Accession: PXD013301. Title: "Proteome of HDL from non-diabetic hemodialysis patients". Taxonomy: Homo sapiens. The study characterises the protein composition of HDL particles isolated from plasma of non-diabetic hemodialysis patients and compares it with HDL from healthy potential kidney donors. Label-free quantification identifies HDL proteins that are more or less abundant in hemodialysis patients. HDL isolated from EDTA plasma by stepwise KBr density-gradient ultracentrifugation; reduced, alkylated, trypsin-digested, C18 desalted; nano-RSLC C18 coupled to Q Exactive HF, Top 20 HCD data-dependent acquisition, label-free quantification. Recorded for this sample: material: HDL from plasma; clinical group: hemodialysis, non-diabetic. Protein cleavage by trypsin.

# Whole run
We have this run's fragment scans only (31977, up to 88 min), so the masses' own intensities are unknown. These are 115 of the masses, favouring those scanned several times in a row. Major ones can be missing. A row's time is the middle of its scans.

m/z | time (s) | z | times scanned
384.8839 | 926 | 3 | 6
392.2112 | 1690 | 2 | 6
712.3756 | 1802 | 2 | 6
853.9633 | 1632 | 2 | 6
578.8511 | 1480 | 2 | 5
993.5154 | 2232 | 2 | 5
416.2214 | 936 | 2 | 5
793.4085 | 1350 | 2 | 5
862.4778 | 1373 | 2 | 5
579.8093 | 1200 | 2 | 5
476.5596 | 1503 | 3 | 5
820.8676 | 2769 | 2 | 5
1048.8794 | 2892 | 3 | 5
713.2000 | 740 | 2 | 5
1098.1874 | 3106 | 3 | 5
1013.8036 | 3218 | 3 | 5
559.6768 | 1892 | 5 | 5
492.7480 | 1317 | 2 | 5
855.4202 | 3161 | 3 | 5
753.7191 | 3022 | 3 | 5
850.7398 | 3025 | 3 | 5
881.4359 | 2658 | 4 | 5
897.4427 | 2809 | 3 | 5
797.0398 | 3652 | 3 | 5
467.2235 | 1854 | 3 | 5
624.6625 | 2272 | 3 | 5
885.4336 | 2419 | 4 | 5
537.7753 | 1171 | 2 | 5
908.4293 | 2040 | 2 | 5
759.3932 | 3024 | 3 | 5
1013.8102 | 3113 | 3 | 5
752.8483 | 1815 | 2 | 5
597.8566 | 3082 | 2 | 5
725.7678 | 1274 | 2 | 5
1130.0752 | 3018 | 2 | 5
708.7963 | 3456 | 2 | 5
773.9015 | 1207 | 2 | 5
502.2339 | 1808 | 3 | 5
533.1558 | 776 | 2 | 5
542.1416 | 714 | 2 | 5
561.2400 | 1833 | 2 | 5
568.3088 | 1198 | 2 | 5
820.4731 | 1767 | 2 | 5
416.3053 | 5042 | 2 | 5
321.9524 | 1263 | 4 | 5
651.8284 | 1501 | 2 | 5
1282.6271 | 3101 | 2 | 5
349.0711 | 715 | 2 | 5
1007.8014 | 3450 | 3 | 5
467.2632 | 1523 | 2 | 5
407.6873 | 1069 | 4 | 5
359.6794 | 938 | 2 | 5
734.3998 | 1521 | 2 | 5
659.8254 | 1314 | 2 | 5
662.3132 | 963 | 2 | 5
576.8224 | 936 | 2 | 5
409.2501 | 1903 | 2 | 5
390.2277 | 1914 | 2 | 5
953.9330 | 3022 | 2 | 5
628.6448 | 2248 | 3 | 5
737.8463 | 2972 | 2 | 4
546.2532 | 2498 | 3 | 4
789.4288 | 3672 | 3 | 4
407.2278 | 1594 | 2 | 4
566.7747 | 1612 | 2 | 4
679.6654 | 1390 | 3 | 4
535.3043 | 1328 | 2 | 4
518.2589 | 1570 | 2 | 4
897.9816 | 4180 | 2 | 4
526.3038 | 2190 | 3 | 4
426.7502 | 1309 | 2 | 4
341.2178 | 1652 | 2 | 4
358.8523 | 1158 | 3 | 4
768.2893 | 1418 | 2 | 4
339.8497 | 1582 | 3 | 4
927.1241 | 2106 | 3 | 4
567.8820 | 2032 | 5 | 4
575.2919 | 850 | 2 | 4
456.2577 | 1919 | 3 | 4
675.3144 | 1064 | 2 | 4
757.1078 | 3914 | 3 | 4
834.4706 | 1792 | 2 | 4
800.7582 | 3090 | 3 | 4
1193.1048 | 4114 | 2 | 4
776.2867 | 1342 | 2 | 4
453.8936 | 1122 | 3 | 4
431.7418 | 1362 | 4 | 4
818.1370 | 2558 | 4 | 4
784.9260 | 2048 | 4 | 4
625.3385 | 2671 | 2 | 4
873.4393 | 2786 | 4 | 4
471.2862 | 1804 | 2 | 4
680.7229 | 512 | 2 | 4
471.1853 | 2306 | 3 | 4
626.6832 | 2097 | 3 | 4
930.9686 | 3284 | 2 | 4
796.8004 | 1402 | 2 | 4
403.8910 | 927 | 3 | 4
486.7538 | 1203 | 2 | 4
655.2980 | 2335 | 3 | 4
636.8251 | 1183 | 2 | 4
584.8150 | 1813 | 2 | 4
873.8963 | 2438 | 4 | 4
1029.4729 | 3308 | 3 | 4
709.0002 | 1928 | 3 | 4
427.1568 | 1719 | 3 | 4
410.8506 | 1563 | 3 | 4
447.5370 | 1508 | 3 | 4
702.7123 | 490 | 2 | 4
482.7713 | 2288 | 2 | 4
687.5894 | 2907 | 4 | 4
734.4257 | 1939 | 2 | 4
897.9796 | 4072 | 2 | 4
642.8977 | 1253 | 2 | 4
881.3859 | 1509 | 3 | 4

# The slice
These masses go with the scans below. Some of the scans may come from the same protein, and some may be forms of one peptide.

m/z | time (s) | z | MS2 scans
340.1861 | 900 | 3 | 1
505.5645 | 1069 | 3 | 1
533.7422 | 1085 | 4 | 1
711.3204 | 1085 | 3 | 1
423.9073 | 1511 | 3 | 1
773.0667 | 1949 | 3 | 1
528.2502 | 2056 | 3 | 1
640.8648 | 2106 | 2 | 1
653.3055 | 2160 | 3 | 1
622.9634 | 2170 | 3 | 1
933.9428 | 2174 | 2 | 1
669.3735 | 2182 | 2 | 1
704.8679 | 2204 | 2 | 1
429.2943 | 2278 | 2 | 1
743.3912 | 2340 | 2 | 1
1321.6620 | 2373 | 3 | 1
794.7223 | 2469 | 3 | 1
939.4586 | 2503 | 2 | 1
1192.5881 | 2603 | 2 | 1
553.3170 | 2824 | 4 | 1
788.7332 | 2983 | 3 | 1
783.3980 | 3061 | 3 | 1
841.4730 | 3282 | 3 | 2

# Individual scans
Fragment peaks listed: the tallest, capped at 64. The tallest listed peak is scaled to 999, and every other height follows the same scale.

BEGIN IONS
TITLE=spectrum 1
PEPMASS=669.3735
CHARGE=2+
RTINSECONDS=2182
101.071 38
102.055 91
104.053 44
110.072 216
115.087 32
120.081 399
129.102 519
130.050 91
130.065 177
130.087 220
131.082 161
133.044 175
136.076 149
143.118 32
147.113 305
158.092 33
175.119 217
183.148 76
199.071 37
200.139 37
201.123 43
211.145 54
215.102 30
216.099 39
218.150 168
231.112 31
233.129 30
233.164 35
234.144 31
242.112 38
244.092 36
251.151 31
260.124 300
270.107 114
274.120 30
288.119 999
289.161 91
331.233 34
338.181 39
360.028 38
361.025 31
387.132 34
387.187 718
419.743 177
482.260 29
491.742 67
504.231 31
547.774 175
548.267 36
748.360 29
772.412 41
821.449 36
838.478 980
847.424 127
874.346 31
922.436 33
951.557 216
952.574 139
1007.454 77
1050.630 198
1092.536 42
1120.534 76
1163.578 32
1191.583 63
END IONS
Suggested sequence: TE(+57.02)VIPPLIENR
How sure: leaning, 70%
Not ruled out: (+57.02)-TEVIPPLIENR, doubtful, 5%
The site of the modification is ambiguous.
Source protein: Apolipoprotein B-100 (APOB, P04114), if the peptide is right
Identified fragments under the best match: 175.119: y1+ | 289.161: y2+ | 838.478: y7+ | 419.743: y7++ | 951.557: y8+ | 1050.630: y9+ | 288.119: b2+ | 387.187: b3+ | 158.092: y1-NH3+ | 821.449: y7-NH3+ | 270.107: b2-H2O+ | 482.260: b4-H2O+ | 260.124: a2+ | 183.148: int(IP-CO) | 211.145: int(IP) | 216.099: int(EN-CO) | 244.092: int(EN) | 102.055: imm E

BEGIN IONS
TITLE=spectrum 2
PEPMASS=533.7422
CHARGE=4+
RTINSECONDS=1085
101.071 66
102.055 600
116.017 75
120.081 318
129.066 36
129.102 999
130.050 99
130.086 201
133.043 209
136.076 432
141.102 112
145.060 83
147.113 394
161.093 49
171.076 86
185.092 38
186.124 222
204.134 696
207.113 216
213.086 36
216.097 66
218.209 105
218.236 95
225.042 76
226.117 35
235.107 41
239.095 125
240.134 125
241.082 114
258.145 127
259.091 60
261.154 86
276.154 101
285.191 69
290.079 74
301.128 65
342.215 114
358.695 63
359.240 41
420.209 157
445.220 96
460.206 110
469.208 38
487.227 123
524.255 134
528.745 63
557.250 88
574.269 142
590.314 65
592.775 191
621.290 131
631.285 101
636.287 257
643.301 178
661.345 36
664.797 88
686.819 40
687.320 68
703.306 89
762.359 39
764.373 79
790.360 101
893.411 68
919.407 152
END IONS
Suggested sequence: none found

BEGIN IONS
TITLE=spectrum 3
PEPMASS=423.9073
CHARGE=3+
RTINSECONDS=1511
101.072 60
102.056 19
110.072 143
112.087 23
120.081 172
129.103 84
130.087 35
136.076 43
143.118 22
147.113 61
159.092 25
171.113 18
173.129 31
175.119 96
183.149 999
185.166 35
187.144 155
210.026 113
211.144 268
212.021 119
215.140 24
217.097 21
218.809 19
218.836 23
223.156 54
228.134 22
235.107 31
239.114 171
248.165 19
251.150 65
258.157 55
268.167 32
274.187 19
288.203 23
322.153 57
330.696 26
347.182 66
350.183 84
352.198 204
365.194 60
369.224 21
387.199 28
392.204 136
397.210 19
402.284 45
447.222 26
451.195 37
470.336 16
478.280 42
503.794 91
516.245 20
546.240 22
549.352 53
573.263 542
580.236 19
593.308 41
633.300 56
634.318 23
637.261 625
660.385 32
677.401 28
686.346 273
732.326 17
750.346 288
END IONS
Suggested sequence: HINIDQFVRK
How sure: confident, 99%
Source protein: Apolipoprotein B-100 (APOB, P04114)
Identified fragments: 147.113: y1+ | 402.284: y3+ | 549.352: y4+ | 677.401: y5+ | 251.150: b2+ | 365.194: b3+ | 478.280: b4+ | 593.308: b5+ | 129.103: y1-H2O+ | 130.087: y1-NH3+ | 660.385: y5-NH3+ | 330.696: y5-NH3++ | 347.182: b3-H2O+ | 223.156: a2+ | 101.072: imm Q | 110.072: imm H | 112.087: imm R-NH3 | 120.081: imm F

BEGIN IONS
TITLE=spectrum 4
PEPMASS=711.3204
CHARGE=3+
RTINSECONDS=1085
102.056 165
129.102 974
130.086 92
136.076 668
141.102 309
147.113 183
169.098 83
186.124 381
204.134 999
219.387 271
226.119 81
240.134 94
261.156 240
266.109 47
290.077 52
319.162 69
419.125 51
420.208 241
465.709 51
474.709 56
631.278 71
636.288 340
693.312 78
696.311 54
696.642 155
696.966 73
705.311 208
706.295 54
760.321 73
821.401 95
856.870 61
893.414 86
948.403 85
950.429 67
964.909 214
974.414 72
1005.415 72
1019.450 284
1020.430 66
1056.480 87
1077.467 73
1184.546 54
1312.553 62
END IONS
Suggested sequence: (+57.02)-KGVC(+57.02)EETSGAYEKTDTDGK
How sure: tentative, 45%
Not ruled out: K(+57.02)GVC(+57.02)EETSGAYEKTDTDGK, doubtful, 20%
The site of the modification is ambiguous.
Source protein: Protein AMBP (AMBP, P02760), if the peptide is right
Identified fragments under the best match: 147.113: y1+ | 204.134: y2+ | 319.162: y3+ | 420.208: y4+ | 636.288: y6+ | 893.414: y8+ | 1056.480: y9+ | 1184.546: y11+ | 186.124: b1+ | 631.278: b5+ | 760.321: b6+ | 948.403: b8+ | 474.709: b8++ | 1005.415: b9+ | 856.870: b15++ | 964.909: b17++ | 129.102: y1-H2O+ | 130.086: y1-NH3+ | 226.119: b2-NH3+ | 465.709: b8-H2O++ | 705.311: precursor-H2O+++ | 290.077: int(C(+57.02)E) | 419.125: int(C(+57.02)EE) | 102.056: imm E | 136.076: imm Y

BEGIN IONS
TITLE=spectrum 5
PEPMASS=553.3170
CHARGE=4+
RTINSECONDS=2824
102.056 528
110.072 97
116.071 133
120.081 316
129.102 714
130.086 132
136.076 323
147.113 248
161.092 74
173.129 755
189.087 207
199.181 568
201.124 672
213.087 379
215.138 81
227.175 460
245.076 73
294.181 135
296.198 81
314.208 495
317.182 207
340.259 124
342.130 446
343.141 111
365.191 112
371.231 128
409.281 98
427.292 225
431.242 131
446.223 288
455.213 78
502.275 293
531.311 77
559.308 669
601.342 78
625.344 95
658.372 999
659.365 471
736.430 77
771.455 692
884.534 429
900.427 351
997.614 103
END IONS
Suggested sequence: STKEIPDEISILLLGVAHFK
How sure: confident, 99%
Source protein: Pigment epithelium-derived factor (SERPINF1, P36955)
Identified fragments: 147.113: y1+ | 294.181: y2+ | 431.242: y3+ | 502.275: y4+ | 601.342: y5+ | 201.124: y5+++ | 658.372: y6+ | 771.455: y7+ | 884.534: y8+ | 997.614: y9+ | 189.087: b2+ | 317.182: b3+ | 446.223: b4+ | 559.308: b5+ | 900.427: b8+ | 129.102: y1-H2O+ | 130.086: y1-NH3+ | 161.092: a2+ | 531.311: a5+ | 199.181: int(IL-CO) | 213.087: int(PD) | 227.175: int(IL) | 245.076: int(DE) | 296.198: int(ISI-H2O) | 314.208: int(ISI) | 340.259: int(ILL) | 342.130: int(PDE) | 365.191: int(GVAH) | 371.231: int(KEI) | 427.292: int(ISIL) | 455.213: int(EIPD) | 102.056: imm E | 110.072: imm H | 120.081: imm F

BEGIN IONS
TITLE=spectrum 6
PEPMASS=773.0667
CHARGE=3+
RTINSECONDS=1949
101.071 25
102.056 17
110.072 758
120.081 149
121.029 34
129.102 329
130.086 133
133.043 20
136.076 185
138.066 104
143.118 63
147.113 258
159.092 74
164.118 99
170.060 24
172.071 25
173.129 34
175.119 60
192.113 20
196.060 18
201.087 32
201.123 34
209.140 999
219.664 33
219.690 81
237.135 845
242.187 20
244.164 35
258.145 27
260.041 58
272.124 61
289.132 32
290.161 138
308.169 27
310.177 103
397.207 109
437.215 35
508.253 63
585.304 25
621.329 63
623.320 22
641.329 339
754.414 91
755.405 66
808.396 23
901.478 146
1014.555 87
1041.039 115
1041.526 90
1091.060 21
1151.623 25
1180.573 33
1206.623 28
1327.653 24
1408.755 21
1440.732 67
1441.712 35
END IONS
Suggested sequence: HVAEAIC(+57.02)KEQHLFLPFSYK
How sure: confident, 99%
Source protein: Apolipoprotein B-100 (APOB, P04114)
Identified fragments: 147.113: y1+ | 310.177: y2+ | 397.207: y3+ | 641.329: y5+ | 754.414: y6+ | 901.478: y7+ | 1014.555: y8+ | 1151.623: y9+ | 1041.039: y17++ | 237.135: b2+ | 308.169: b3+ | 437.215: b4+ | 508.253: b5+ | 621.329: b6+ | 129.102: y1-H2O+ | 130.086: y1-NH3+ | 623.320: y5-H2O+ | 290.161: b3-H2O+ | 209.140: a2+ | 201.087: int(AE) | 258.145: int(KE) | 272.124: int(AEA) | 289.132: int(C(+57.02)K) | 101.071: imm Q | 102.056: imm E | 110.072: imm H | 120.081: imm F | 133.043: imm C(cam) | 136.076: imm Y

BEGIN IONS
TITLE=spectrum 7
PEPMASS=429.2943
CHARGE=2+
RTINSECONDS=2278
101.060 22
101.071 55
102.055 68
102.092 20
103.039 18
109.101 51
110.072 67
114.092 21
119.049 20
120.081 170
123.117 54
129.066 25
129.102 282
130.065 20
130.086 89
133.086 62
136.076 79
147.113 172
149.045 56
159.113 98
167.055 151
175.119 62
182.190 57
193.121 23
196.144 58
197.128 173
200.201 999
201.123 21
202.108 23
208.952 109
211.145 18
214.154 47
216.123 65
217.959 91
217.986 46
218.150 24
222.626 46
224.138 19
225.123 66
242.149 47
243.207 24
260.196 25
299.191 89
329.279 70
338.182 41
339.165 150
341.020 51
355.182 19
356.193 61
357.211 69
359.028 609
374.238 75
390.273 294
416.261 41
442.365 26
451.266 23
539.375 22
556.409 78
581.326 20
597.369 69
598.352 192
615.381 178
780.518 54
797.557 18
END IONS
Suggested sequence: no reliable match

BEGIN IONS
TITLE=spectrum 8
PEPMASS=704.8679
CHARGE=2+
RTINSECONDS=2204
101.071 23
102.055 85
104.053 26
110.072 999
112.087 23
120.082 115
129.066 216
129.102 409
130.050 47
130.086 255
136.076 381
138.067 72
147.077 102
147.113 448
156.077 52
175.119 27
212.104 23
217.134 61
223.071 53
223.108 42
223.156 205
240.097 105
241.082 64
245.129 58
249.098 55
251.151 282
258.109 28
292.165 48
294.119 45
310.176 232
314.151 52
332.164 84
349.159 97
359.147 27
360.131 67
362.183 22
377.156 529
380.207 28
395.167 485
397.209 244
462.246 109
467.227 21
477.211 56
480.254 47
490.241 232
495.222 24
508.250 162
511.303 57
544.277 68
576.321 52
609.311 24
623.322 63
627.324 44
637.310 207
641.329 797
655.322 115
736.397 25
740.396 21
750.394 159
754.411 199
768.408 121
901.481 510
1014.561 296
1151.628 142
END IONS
Against scan 6, the neutral mass is about 908.46 Da lighter. Shared peaks include that scan's y1+, y2+, y3+, y5+, y6+, y7+, y8+ and y9+.
Suggested sequence: EQHLFLPFSYK
How sure: confident, 99%
Source protein: Apolipoprotein B-100 (APOB, P04114)
Identified fragments: 147.113: y1+ | 310.176: y2+ | 397.209: y3+ | 544.277: y4+ | 641.329: y5+ | 754.411: y6+ | 901.481: y7+ | 1014.561: y8+ | 1151.628: y9+ | 576.321: y9++ | 258.109: b2+ | 395.167: b3+ | 508.250: b4+ | 655.322: b5+ | 768.408: b6+ | 129.102: y1-H2O+ | 130.086: y1-NH3+ | 292.165: y2-H2O+ | 623.322: y5-H2O+ | 736.397: y6-H2O+ | 240.097: b2-H2O+ | 241.082: b2-NH3+ | 377.156: b3-H2O+ | 490.241: b4-H2O+ | 637.310: b5-H2O+ | 750.394: b6-H2O+ | 102.055: a1+ | 480.254: a4+ | 627.324: a5+ | 217.134: int(PF-CO) | 223.156: int(HL-CO) | 245.129: int(PF) | 251.151: int(HL) | 495.222: int(PFSY) | 511.303: int(HLFL) | 101.071: imm Q | 110.072: imm H | 120.082: imm F | 136.076: imm Y

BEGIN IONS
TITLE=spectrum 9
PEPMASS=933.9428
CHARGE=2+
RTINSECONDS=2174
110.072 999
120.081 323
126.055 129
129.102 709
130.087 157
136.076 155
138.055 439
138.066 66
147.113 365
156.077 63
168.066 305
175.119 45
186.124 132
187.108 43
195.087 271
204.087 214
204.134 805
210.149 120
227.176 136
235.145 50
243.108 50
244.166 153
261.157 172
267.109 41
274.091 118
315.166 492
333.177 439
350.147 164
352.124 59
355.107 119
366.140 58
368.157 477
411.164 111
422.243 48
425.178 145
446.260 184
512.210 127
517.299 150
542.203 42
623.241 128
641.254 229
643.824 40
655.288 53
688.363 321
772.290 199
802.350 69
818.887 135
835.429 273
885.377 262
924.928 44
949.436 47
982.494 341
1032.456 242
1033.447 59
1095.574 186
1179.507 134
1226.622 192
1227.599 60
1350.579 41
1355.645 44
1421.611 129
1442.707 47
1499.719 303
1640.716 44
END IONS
Suggested sequence: TEHGSEMLFFGNAIEGK
How sure: confident, 99%
Source protein: Apolipoprotein B-100 (APOB, P04114)
Identified fragments: 147.113: y1+ | 204.134: y2+ | 333.177: y3+ | 446.260: y4+ | 517.299: y5+ | 688.363: y7+ | 835.429: y8+ | 982.494: y9+ | 1095.574: y10+ | 1226.622: y11+ | 1442.707: y13+ | 1499.719: y14+ | 818.887: y15++ | 368.157: b3+ | 425.178: b4+ | 512.210: b5+ | 641.254: b6+ | 772.290: b7+ | 885.377: b8+ | 1179.507: b10+ | 1350.579: b12+ | 1421.611: b13+ | 129.102: y1-H2O+ | 130.087: y1-NH3+ | 186.124: y2-H2O+ | 187.108: y2-NH3+ | 315.166: y3-H2O+ | 350.147: b3-H2O+ | 623.241: b6-H2O+ | 924.928: precursor-H2O++ | 195.087: int(HG) | 243.108: int(GNA) | 267.109: int(EH) | 411.164: int(EHGS) | 110.072: imm H | 120.081: imm F

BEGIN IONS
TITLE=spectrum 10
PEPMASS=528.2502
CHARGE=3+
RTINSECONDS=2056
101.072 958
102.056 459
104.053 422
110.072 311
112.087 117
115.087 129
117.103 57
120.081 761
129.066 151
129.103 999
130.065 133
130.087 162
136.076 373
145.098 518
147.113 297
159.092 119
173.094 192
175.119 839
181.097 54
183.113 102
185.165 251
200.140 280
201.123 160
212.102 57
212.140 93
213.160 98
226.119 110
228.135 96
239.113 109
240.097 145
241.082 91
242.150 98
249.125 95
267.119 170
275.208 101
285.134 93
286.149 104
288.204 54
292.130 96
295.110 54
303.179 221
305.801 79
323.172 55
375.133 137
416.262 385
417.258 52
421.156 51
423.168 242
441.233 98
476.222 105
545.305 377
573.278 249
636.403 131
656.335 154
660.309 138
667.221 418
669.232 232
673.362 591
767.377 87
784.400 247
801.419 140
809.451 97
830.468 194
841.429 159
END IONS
Suggested sequence: MYQMDIQQELQR
How sure: confident, 99%
Source protein: Apolipoprotein B-100 (APOB, P04114)
Identified fragments: 175.119: y1+ | 303.179: y2+ | 416.262: y3+ | 545.305: y4+ | 673.362: y5+ | 801.419: y6+ | 295.110: b2+ | 423.168: b3+ | 669.232: b5+ | 286.149: y2-NH3+ | 656.335: y5-NH3+ | 784.400: y6-NH3+ | 267.119: a2+ | 375.133: int(QMD) | 101.072: imm Q | 102.056: imm E | 104.053: imm M | 112.087: imm R-NH3 | 136.076: imm Y

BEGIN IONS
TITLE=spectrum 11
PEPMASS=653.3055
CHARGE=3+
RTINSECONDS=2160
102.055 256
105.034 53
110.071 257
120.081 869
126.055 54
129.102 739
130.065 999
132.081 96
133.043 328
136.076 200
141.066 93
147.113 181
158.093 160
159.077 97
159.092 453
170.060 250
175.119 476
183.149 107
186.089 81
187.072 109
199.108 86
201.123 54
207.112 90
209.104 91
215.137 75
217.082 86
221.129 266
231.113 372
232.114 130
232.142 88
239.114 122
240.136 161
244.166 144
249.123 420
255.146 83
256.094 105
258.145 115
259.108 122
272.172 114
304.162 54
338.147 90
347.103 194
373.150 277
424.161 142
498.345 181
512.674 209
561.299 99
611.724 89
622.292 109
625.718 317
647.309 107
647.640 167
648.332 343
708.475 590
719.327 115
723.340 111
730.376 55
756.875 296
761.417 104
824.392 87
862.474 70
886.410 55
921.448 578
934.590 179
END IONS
Suggested sequence: GEC(+57.02)VPGEQEPEPILIPR with a calcium ion in place of two protons (+37.947 Da); the site is not settled
How sure: fairly confident, 90%
Source protein: Protein AMBP (AMBP, P02760)
Identified fragments: 175.119: y1+ | 272.172: y2+ | 498.345: y4+ | 708.475: y6+ | 756.875: y13++ | 187.072: b2+ | 347.103: b3+ | 158.093: y1-NH3+ | 255.146: y2-NH3+ | 159.077: a2+ | 647.309: precursor-H2O+++ | 102.055: imm E | 133.043: imm C(cam) | 647.640: precursor-H2O+++ 13C

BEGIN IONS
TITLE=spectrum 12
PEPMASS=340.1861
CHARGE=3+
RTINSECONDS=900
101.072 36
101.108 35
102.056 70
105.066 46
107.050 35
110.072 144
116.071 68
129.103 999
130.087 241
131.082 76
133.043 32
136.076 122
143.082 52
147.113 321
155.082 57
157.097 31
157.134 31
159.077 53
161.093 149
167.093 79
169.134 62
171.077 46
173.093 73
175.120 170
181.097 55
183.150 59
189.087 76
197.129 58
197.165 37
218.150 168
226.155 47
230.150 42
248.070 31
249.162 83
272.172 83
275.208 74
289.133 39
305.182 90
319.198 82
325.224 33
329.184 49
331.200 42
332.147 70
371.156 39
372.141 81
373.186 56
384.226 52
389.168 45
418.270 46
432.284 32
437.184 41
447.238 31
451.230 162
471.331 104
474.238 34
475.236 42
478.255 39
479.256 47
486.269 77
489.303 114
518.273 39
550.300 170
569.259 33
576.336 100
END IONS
Suggested sequence: (+57.02)-HHGPTITAK
How sure: tentative, 45%
Not ruled out: HH(+57.02)GPTITAK, doubtful, 20%; H(+57.02)HGPTITAK, doubtful, 15%
The site of the modification is ambiguous.
Source protein: Protein AMBP (AMBP, P02760), if the peptide is right
Identified fragments under the best match: 147.113: y1+ | 218.150: y2+ | 319.198: y3+ | 432.284: y4+ | 332.147: b2+ | 389.168: b3+ | 129.103: y1-H2O+ | 130.087: y1-NH3+ | 371.156: b3-H2O+ | 569.259: b5-H2O+ | 167.093: a1+ | 101.108: imm K | 110.072: imm H

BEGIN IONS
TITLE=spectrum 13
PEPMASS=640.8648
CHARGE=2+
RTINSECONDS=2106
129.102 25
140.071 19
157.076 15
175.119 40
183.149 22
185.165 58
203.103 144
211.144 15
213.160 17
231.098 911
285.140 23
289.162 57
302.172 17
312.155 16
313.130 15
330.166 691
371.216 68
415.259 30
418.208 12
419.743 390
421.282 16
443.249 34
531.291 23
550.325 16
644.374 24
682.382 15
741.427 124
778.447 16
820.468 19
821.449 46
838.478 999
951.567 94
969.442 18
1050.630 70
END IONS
Suggested sequence: TEVIPPLIENR
How sure: confident, 99%
Source protein: Apolipoprotein B-100 (APOB, P04114)
Identified fragments: 175.119: y1+ | 289.162: y2+ | 418.208: y3+ | 531.291: y4+ | 644.374: y5+ | 741.427: y6+ | 371.216: y6++ | 838.478: y7+ | 419.743: y7++ | 951.567: y8+ | 1050.630: y9+ | 231.098: b2+ | 330.166: b3+ | 443.249: b4+ | 820.468: y7-H2O+ | 821.449: y7-NH3+ | 312.155: b3-H2O+ | 203.103: a2+ | 302.172: a3+ | 415.259: a4+ | 183.149: int(IP-CO) | 185.165: int(VI-CO) | 211.144: int(IP) | 213.160: int(VI) | 421.282: int(IPPL) | 550.325: int(PPLIE)

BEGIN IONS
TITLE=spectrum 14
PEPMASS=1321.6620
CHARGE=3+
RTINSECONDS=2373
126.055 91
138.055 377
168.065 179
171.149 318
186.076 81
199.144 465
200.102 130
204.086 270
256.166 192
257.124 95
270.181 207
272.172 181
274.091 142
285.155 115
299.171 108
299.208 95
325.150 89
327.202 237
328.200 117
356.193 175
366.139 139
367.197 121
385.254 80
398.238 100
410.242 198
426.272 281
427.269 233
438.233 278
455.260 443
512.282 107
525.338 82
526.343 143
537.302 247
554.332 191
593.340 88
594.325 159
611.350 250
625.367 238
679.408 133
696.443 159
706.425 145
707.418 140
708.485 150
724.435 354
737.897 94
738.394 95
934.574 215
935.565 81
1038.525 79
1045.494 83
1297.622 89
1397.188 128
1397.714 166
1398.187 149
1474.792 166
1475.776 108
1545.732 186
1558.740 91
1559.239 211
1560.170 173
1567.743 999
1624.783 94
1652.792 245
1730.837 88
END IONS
Suggested sequence: unassigned

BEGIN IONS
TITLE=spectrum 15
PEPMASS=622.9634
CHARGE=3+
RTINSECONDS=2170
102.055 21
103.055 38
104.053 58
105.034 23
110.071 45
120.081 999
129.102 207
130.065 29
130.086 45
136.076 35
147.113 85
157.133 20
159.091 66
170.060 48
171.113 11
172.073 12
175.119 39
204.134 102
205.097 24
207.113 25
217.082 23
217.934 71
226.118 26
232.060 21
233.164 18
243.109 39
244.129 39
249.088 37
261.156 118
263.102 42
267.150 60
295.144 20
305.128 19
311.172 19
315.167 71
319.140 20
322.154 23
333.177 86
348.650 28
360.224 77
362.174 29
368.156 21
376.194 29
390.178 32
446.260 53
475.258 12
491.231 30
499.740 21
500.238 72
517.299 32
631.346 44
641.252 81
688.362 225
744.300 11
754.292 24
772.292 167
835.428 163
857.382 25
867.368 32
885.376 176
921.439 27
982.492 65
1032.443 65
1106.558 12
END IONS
Same neutral mass as scan 9, in a different charge state and at about the same time. Recurring here: that scan's y1+, y2+, y3+, y4+, y5+, y7+, y8+ and y9+.
Suggested sequence: TEHGSEMLFFGNAIEGK
How sure: confident, 99%
Source protein: Apolipoprotein B-100 (APOB, P04114)
Identified fragments: 147.113: y1+ | 204.134: y2+ | 333.177: y3+ | 446.260: y4+ | 517.299: y5+ | 631.346: y6+ | 688.362: y7+ | 835.428: y8+ | 982.492: y9+ | 368.156: b3+ | 641.252: b6+ | 772.292: b7+ | 885.376: b8+ | 1032.443: b9+ | 129.102: y1-H2O+ | 130.086: y1-NH3+ | 315.167: y3-H2O+ | 867.368: b8-H2O+ | 744.300: a7+ | 857.382: a8+ | 172.073: int(GN) | 205.097: int(FG) | 217.082: int(SE) | 243.109: int(GNA) | 267.150: int(FF-CO) | 295.144: int(FF) | 319.140: int(FGN) | 390.178: int(FGNA) | 102.055: imm E | 104.053: imm M | 110.071: imm H | 120.081: imm F

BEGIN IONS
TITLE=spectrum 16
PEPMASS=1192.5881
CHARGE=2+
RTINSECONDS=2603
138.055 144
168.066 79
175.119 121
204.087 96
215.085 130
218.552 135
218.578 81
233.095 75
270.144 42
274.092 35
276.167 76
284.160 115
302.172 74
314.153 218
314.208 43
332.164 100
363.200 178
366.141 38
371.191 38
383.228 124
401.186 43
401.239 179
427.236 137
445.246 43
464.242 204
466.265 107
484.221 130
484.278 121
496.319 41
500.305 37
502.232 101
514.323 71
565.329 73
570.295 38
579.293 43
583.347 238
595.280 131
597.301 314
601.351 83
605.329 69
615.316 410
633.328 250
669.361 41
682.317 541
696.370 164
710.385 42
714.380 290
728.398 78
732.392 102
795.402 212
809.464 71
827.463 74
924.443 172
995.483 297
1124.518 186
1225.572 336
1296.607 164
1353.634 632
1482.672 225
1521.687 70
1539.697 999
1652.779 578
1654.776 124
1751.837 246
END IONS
Suggested sequence: MTVSTLVLGEGATEAEISMTSTR
How sure: confident, 99%
Source protein: Protein AMBP (AMBP, P02760)
Identified fragments: 175.119: y1+ | 276.167: y2+ | 363.200: y3+ | 464.242: y4+ | 595.280: y5+ | 682.317: y6+ | 795.402: y7+ | 924.443: y8+ | 995.483: y9+ | 1124.518: y10+ | 1225.572: y11+ | 1296.607: y12+ | 1353.634: y13+ | 1482.672: y14+ | 1539.697: y15+ | 1652.779: y16+ | 1751.837: y17+ | 233.095: b2+ | 332.164: b3+ | 633.328: b6+ | 732.392: b7+ | 1521.687: y15-H2O+ | 215.085: b2-H2O+ | 314.153: b3-H2O+ | 401.186: b4-H2O+ | 502.232: b5-H2O+ | 615.316: b6-H2O+ | 714.380: b7-H2O+ | 827.463: b8-H2O+ | 605.329: a6+ | 284.160: int(STL-H2O) | 302.172: int(STL) | 314.208: int(TLV) | 401.239: int(VSTL)

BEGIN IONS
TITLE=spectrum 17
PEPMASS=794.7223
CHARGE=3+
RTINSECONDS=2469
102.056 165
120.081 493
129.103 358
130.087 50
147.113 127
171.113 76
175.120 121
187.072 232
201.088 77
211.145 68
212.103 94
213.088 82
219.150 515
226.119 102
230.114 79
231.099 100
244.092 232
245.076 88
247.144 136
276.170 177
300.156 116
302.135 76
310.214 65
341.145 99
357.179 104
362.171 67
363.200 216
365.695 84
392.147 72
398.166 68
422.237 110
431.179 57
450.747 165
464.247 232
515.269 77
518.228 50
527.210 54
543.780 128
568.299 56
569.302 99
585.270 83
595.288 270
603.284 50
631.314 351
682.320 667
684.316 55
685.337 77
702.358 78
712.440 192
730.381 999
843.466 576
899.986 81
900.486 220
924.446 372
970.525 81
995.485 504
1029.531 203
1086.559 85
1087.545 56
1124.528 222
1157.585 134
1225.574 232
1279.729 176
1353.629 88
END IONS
Suggested sequence: M(+15.99)T(-18.01)VSTLVLGEGATEAEISMTSTR
How sure: doubtful, 35%
Not ruled out: M(+15.99)TVST(-18.01)LVLGEGATEAEISMTSTR, doubtful, 35%; M(+15.99)TVS(-18.01)TLVLGEGATEAEISMTSTR, doubtful, 15%
The site of the modification is ambiguous.
Source protein: Protein AMBP (AMBP, P02760)
Identified fragments under the best match: 175.120: y1+ | 276.170: y2+ | 363.200: y3+ | 464.247: y4+ | 595.288: y5+ | 682.320: y6+ | 924.446: y8+ | 995.485: y9+ | 1124.528: y10+ | 1225.574: y11+ | 1353.629: y13+ | 518.228: b5+ | 631.314: b6+ | 730.381: b7+ | 843.466: b8+ | 900.486: b9+ | 1029.531: b10+ | 1086.559: b11+ | 1157.585: b12+ | 171.113: int(LG) | 187.072: int(GE) | 201.088: int(EA) | 212.103: int(GAT-H2O) | 213.088: int(TE-H2O) | 230.114: int(GAT) | 231.099: int(TE) | 244.092: int(GEG) | 300.156: int(LGE) | 302.135: int(ATE) | 357.179: int(LGEG) | 431.179: int(TEAE) | 102.056: imm E

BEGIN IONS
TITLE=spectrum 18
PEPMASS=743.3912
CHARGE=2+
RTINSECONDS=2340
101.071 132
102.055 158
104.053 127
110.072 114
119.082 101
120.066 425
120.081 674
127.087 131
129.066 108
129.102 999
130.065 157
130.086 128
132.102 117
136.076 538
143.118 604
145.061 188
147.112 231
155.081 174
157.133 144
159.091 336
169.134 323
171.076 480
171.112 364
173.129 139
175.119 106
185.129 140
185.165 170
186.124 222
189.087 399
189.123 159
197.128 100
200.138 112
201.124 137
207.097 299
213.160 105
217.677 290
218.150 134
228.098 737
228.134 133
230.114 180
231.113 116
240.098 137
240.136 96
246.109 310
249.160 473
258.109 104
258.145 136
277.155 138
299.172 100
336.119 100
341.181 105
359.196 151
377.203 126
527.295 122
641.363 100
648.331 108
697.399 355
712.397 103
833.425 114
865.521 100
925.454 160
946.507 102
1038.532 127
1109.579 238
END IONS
Suggested sequence: IYGKWYNLAIGST
How sure: confident, 99%
Source protein: Protein AMBP (AMBP, P02760)
Identified fragments: 120.066: y1+ | 207.097: y2+ | 377.203: y4+ | 277.155: b2+ | 925.454: b7+ | 1038.532: b8+ | 1109.579: b9+ | 102.055: y1-H2O+ | 189.087: y2-H2O+ | 246.109: y3-H2O+ | 359.196: y4-H2O+ | 249.160: a2+ | 240.136: int(IGS-H2O) | 258.145: int(IGS) | 299.172: int(NLA) | 136.076: imm Y | 159.091: imm W

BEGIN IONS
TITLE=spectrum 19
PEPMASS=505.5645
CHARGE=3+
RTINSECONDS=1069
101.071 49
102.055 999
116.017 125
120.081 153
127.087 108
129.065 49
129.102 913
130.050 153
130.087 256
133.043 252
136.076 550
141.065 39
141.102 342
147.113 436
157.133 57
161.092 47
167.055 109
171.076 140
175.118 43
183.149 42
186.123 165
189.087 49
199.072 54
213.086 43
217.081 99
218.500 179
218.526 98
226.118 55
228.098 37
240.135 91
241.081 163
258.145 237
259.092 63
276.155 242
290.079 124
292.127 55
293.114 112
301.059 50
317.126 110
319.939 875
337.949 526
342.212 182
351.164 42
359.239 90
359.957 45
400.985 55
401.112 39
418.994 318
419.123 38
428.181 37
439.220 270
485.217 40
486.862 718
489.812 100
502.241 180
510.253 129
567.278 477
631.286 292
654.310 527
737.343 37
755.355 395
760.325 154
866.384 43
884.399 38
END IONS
Suggested sequence: (+57.02)-KGVC(+57.02)EETSGAYEK
How sure: leaning, 65%
Not ruled out: K(+57.02)GVC(+57.02)EETSGAYEK, doubtful, 5%
The site of the modification is ambiguous.
Source protein: Protein AMBP (AMBP, P02760), if the peptide is right
Identified fragments under the best match: 147.113: y1+ | 276.155: y2+ | 439.220: y3+ | 510.253: y4+ | 567.278: y5+ | 654.310: y6+ | 755.355: y7+ | 884.399: y8+ | 186.123: b1+ | 342.212: b3+ | 502.241: b4+ | 631.286: b5+ | 760.325: b6+ | 129.102: y1-H2O+ | 130.087: y1-NH3+ | 258.145: y2-H2O+ | 737.343: y7-H2O+ | 866.384: y8-H2O+ | 226.118: b2-NH3+ | 485.217: b4-NH3+ | 292.127: int(GAY) | 317.126: int(GVC(+57.02)) | 401.112: int(C(+57.02)EE-H2O) | 419.123: int(C(+57.02)EE) | 102.055: imm E | 133.043: imm C(cam) | 136.076: imm Y

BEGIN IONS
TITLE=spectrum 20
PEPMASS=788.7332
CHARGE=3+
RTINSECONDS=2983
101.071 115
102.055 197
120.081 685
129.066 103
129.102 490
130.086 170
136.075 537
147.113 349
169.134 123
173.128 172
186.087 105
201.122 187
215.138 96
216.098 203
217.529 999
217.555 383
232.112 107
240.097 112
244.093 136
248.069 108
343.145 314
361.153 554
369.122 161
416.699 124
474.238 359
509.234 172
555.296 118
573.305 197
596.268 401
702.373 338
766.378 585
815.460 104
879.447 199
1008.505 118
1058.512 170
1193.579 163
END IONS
Suggested sequence: C(+57.02)SLLVLENELNAELGLSGASM(+15.99)K
How sure: confident, 99%
Source protein: Apolipoprotein B-100 (APOB, P04114)
Identified fragments: 147.113: y1+ | 509.234: y5+ | 596.268: y6+ | 766.378: y8+ | 879.447: y9+ | 1008.505: y10+ | 1193.579: y12+ | 248.069: b2+ | 361.153: b3+ | 474.238: b4+ | 573.305: b5+ | 1058.512: b9+ | 129.102: y1-H2O+ | 130.086: y1-NH3+ | 702.373: y8-CH4SO+ | 815.460: y9-CH4SO+ | 343.145: b3-H2O+ | 555.296: b5-H2O+ | 101.071: int(GA-CO) | 129.066: int(GA) | 173.128: int(SL-CO) | 186.087: int(NA) | 201.122: int(SL) | 216.098: int(SGA) | 244.093: int(EN) | 102.055: imm E

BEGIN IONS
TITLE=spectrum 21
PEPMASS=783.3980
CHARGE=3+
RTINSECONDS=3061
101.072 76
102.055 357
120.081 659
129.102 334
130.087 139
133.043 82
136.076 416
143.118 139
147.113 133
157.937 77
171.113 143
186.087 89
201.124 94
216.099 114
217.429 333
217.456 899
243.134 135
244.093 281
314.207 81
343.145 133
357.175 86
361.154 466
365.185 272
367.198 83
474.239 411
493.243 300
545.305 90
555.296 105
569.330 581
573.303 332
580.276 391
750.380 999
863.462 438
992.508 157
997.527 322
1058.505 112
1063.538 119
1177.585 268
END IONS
Relative to scan 20, this peptide measures about 16.01 Da lighter. Shared peaks include that scan's b3+, b4+, b5+ and y1+. Moved by the same mass: that scan's y6+ to 580.276, y8+ to 750.380, y10+ to 992.508, y12+ to 1177.585.
Suggested sequence: C(+57.02)SLLVLENELNAELGLSGASMK
How sure: confident, 99%
Source protein: Apolipoprotein B-100 (APOB, P04114)
Identified fragments: 147.113: y1+ | 365.185: y3+ | 493.243: y5+ | 580.276: y6+ | 750.380: y8+ | 863.462: y9+ | 992.508: y10+ | 1063.538: y11+ | 1177.585: y12+ | 361.154: b3+ | 474.239: b4+ | 573.303: b5+ | 129.102: y1-H2O+ | 130.087: y1-NH3+ | 343.145: b3-H2O+ | 555.296: b5-H2O+ | 133.043: a1+ | 143.118: int(LG-CO) | 171.113: int(LG) | 186.087: int(NA) | 201.124: int(SL) | 216.099: int(SGA) | 243.134: int(LE) | 244.093: int(EN) | 314.207: int(SLL) | 357.175: int(LEN) | 102.055: imm E

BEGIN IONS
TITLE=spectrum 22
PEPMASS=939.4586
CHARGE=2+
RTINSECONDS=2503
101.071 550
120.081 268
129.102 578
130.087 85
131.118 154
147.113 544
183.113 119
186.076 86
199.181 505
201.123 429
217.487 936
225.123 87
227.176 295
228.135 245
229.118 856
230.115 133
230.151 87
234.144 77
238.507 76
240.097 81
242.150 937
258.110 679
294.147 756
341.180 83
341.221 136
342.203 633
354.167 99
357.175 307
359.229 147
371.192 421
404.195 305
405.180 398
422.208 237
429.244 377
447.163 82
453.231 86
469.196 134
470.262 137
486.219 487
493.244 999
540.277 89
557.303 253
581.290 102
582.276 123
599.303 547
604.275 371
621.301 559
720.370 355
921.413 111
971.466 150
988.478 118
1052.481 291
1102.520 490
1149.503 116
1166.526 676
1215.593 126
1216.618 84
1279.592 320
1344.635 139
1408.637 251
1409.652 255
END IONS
Suggested sequence: LDLQEINNW(+31.99)VQAQM(+15.99)K
How sure: fairly confident, 90%
Source protein: Pigment epithelium-derived factor (SERPINF1, P36955)
Identified fragments: 147.113: y1+ | 294.147: y2+ | 422.208: y3+ | 493.244: y4+ | 621.301: y5+ | 720.370: y6+ | 1052.481: y8+ | 1166.526: y9+ | 1408.637: y11+ | 229.118: b2+ | 342.203: b3+ | 470.262: b4+ | 599.303: b5+ | 129.102: y1-H2O+ | 130.087: y1-NH3+ | 230.151: y2-CH4SO+ | 404.195: y3-H2O+ | 405.180: y3-NH3+ | 429.244: y4-CH4SO+ | 557.303: y5-CH4SO+ | 604.275: y5-NH3+ | 921.413: y7-NH3+ | 988.478: y8-CH4SO+ | 1102.520: y9-CH4SO+ | 1149.503: y9-NH3+ | 453.231: b4-NH3+ | 581.290: b5-H2O+ | 582.276: b5-NH3+ | 201.123: a2+ | 228.135: int(IN) | 230.115: int(QE-CO) | 240.097: int(QE-H2O) | 242.150: int(LQ) | 258.110: int(QE) | 357.175: int(DLQ) | 371.192: int(LQE) | 447.163: int(NNW(+31.99)) | 486.219: int(DLQE) | 101.071: imm Q | 1409.652: y11+ 13C

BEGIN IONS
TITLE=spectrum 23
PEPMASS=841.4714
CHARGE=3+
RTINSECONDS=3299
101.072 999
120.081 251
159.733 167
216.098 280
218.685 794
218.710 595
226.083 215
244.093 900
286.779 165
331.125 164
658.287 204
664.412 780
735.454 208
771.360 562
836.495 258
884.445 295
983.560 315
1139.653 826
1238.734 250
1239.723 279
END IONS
Suggested sequence: (+57.02)-ADSQAQLLLSTVVGVFTAPGLHLK
How sure: tentative, 40%
Source protein: Angiotensinogen (AGT, P01019), if the peptide is right
Identified fragments: 664.412: y6+ | 735.454: y7+ | 836.495: y8+ | 983.560: y9+ | 1139.653: y11+ | 1238.734: y12+ | 244.093: b2+ | 331.125: b3+ | 658.287: b6+ | 771.360: b7+ | 884.445: b8+ | 226.083: b2-H2O+ | 101.072: a1+ | 216.098: a2+ | 120.081: imm F

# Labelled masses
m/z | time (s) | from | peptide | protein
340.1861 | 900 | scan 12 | (+57.02)-HHGPTITAK (only a guess) | AMBP, if the peptide is right
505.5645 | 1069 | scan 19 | (+57.02)-KGVC(+57.02)EETSGAYEK (uncertain) | AMBP, if the peptide is right
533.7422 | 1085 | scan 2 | unknown | -
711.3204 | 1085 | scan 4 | (+57.02)-KGVC(+57.02)EETSGAYEKTDTDGK (only a guess) | AMBP, if the peptide is right
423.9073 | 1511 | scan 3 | HINIDQFVRK | APOB
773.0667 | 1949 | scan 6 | HVAEAIC(+57.02)KEQHLFLPFSYK | APOB
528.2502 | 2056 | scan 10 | MYQMDIQQELQR | APOB
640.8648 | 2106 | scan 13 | TEVIPPLIENR | APOB
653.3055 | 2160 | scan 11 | GEC(+57.02)VPGEQEPEPILIPR and a calcium ion in place of two protons (+37.947 Da), position not fixed by the fragments | AMBP
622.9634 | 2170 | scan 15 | TEHGSEMLFFGNAIEGK | APOB
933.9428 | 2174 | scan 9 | TEHGSEMLFFGNAIEGK | APOB
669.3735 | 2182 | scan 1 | TE(+57.02)VIPPLIENR (uncertain) | APOB, if the peptide is right
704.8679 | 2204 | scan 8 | EQHLFLPFSYK | APOB
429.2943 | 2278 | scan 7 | unknown | -
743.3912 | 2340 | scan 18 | IYGKWYNLAIGST | AMBP
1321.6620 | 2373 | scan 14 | unknown | -
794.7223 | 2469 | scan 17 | M(+15.99)T(-18.01)VSTLVLGEGATEAEISMTSTR (site uncertain) | AMBP
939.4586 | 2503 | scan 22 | LDLQEINNW(+31.99)VQAQM(+15.99)K | SERPINF1
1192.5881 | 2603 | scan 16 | MTVSTLVLGEGATEAEISMTSTR | AMBP
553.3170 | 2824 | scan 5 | STKEIPDEISILLLGVAHFK | SERPINF1
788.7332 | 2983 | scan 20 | C(+57.02)SLLVLENELNAELGLSGASM(+15.99)K | APOB
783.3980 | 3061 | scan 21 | C(+57.02)SLLVLENELNAELGLSGASMK | APOB
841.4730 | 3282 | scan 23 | (+57.02)-ADSQAQLLLSTVVGVFTAPGLHLK (only a guess) | AGT, if the peptide is right

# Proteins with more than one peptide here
- Scans 3, 6, 8, 9, 10, 13, 15, 20 and 21: 7 peptides of Apolipoprotein B-100 (APOB, P04114). These scans cover residues 255-273, 950-960, 1662-1683, 2101-2110, 2523-2534 and 2837-2853 of its 4563 residues. Scan 1 may belong here too.
- Scans 5 and 22: 2 peptides of Pigment epithelium-derived factor (SERPINF1, P36955). These scans cover residues 175-189 and 195-214 of its 418 residues.
- Scans 11, 16, 17 and 18: 3 peptides of Protein AMBP (AMBP, P02760). These scans cover residues 40-52, 63-85 and 186-202 of its 352 residues. Scans 4, 12 and 19 may belong here too.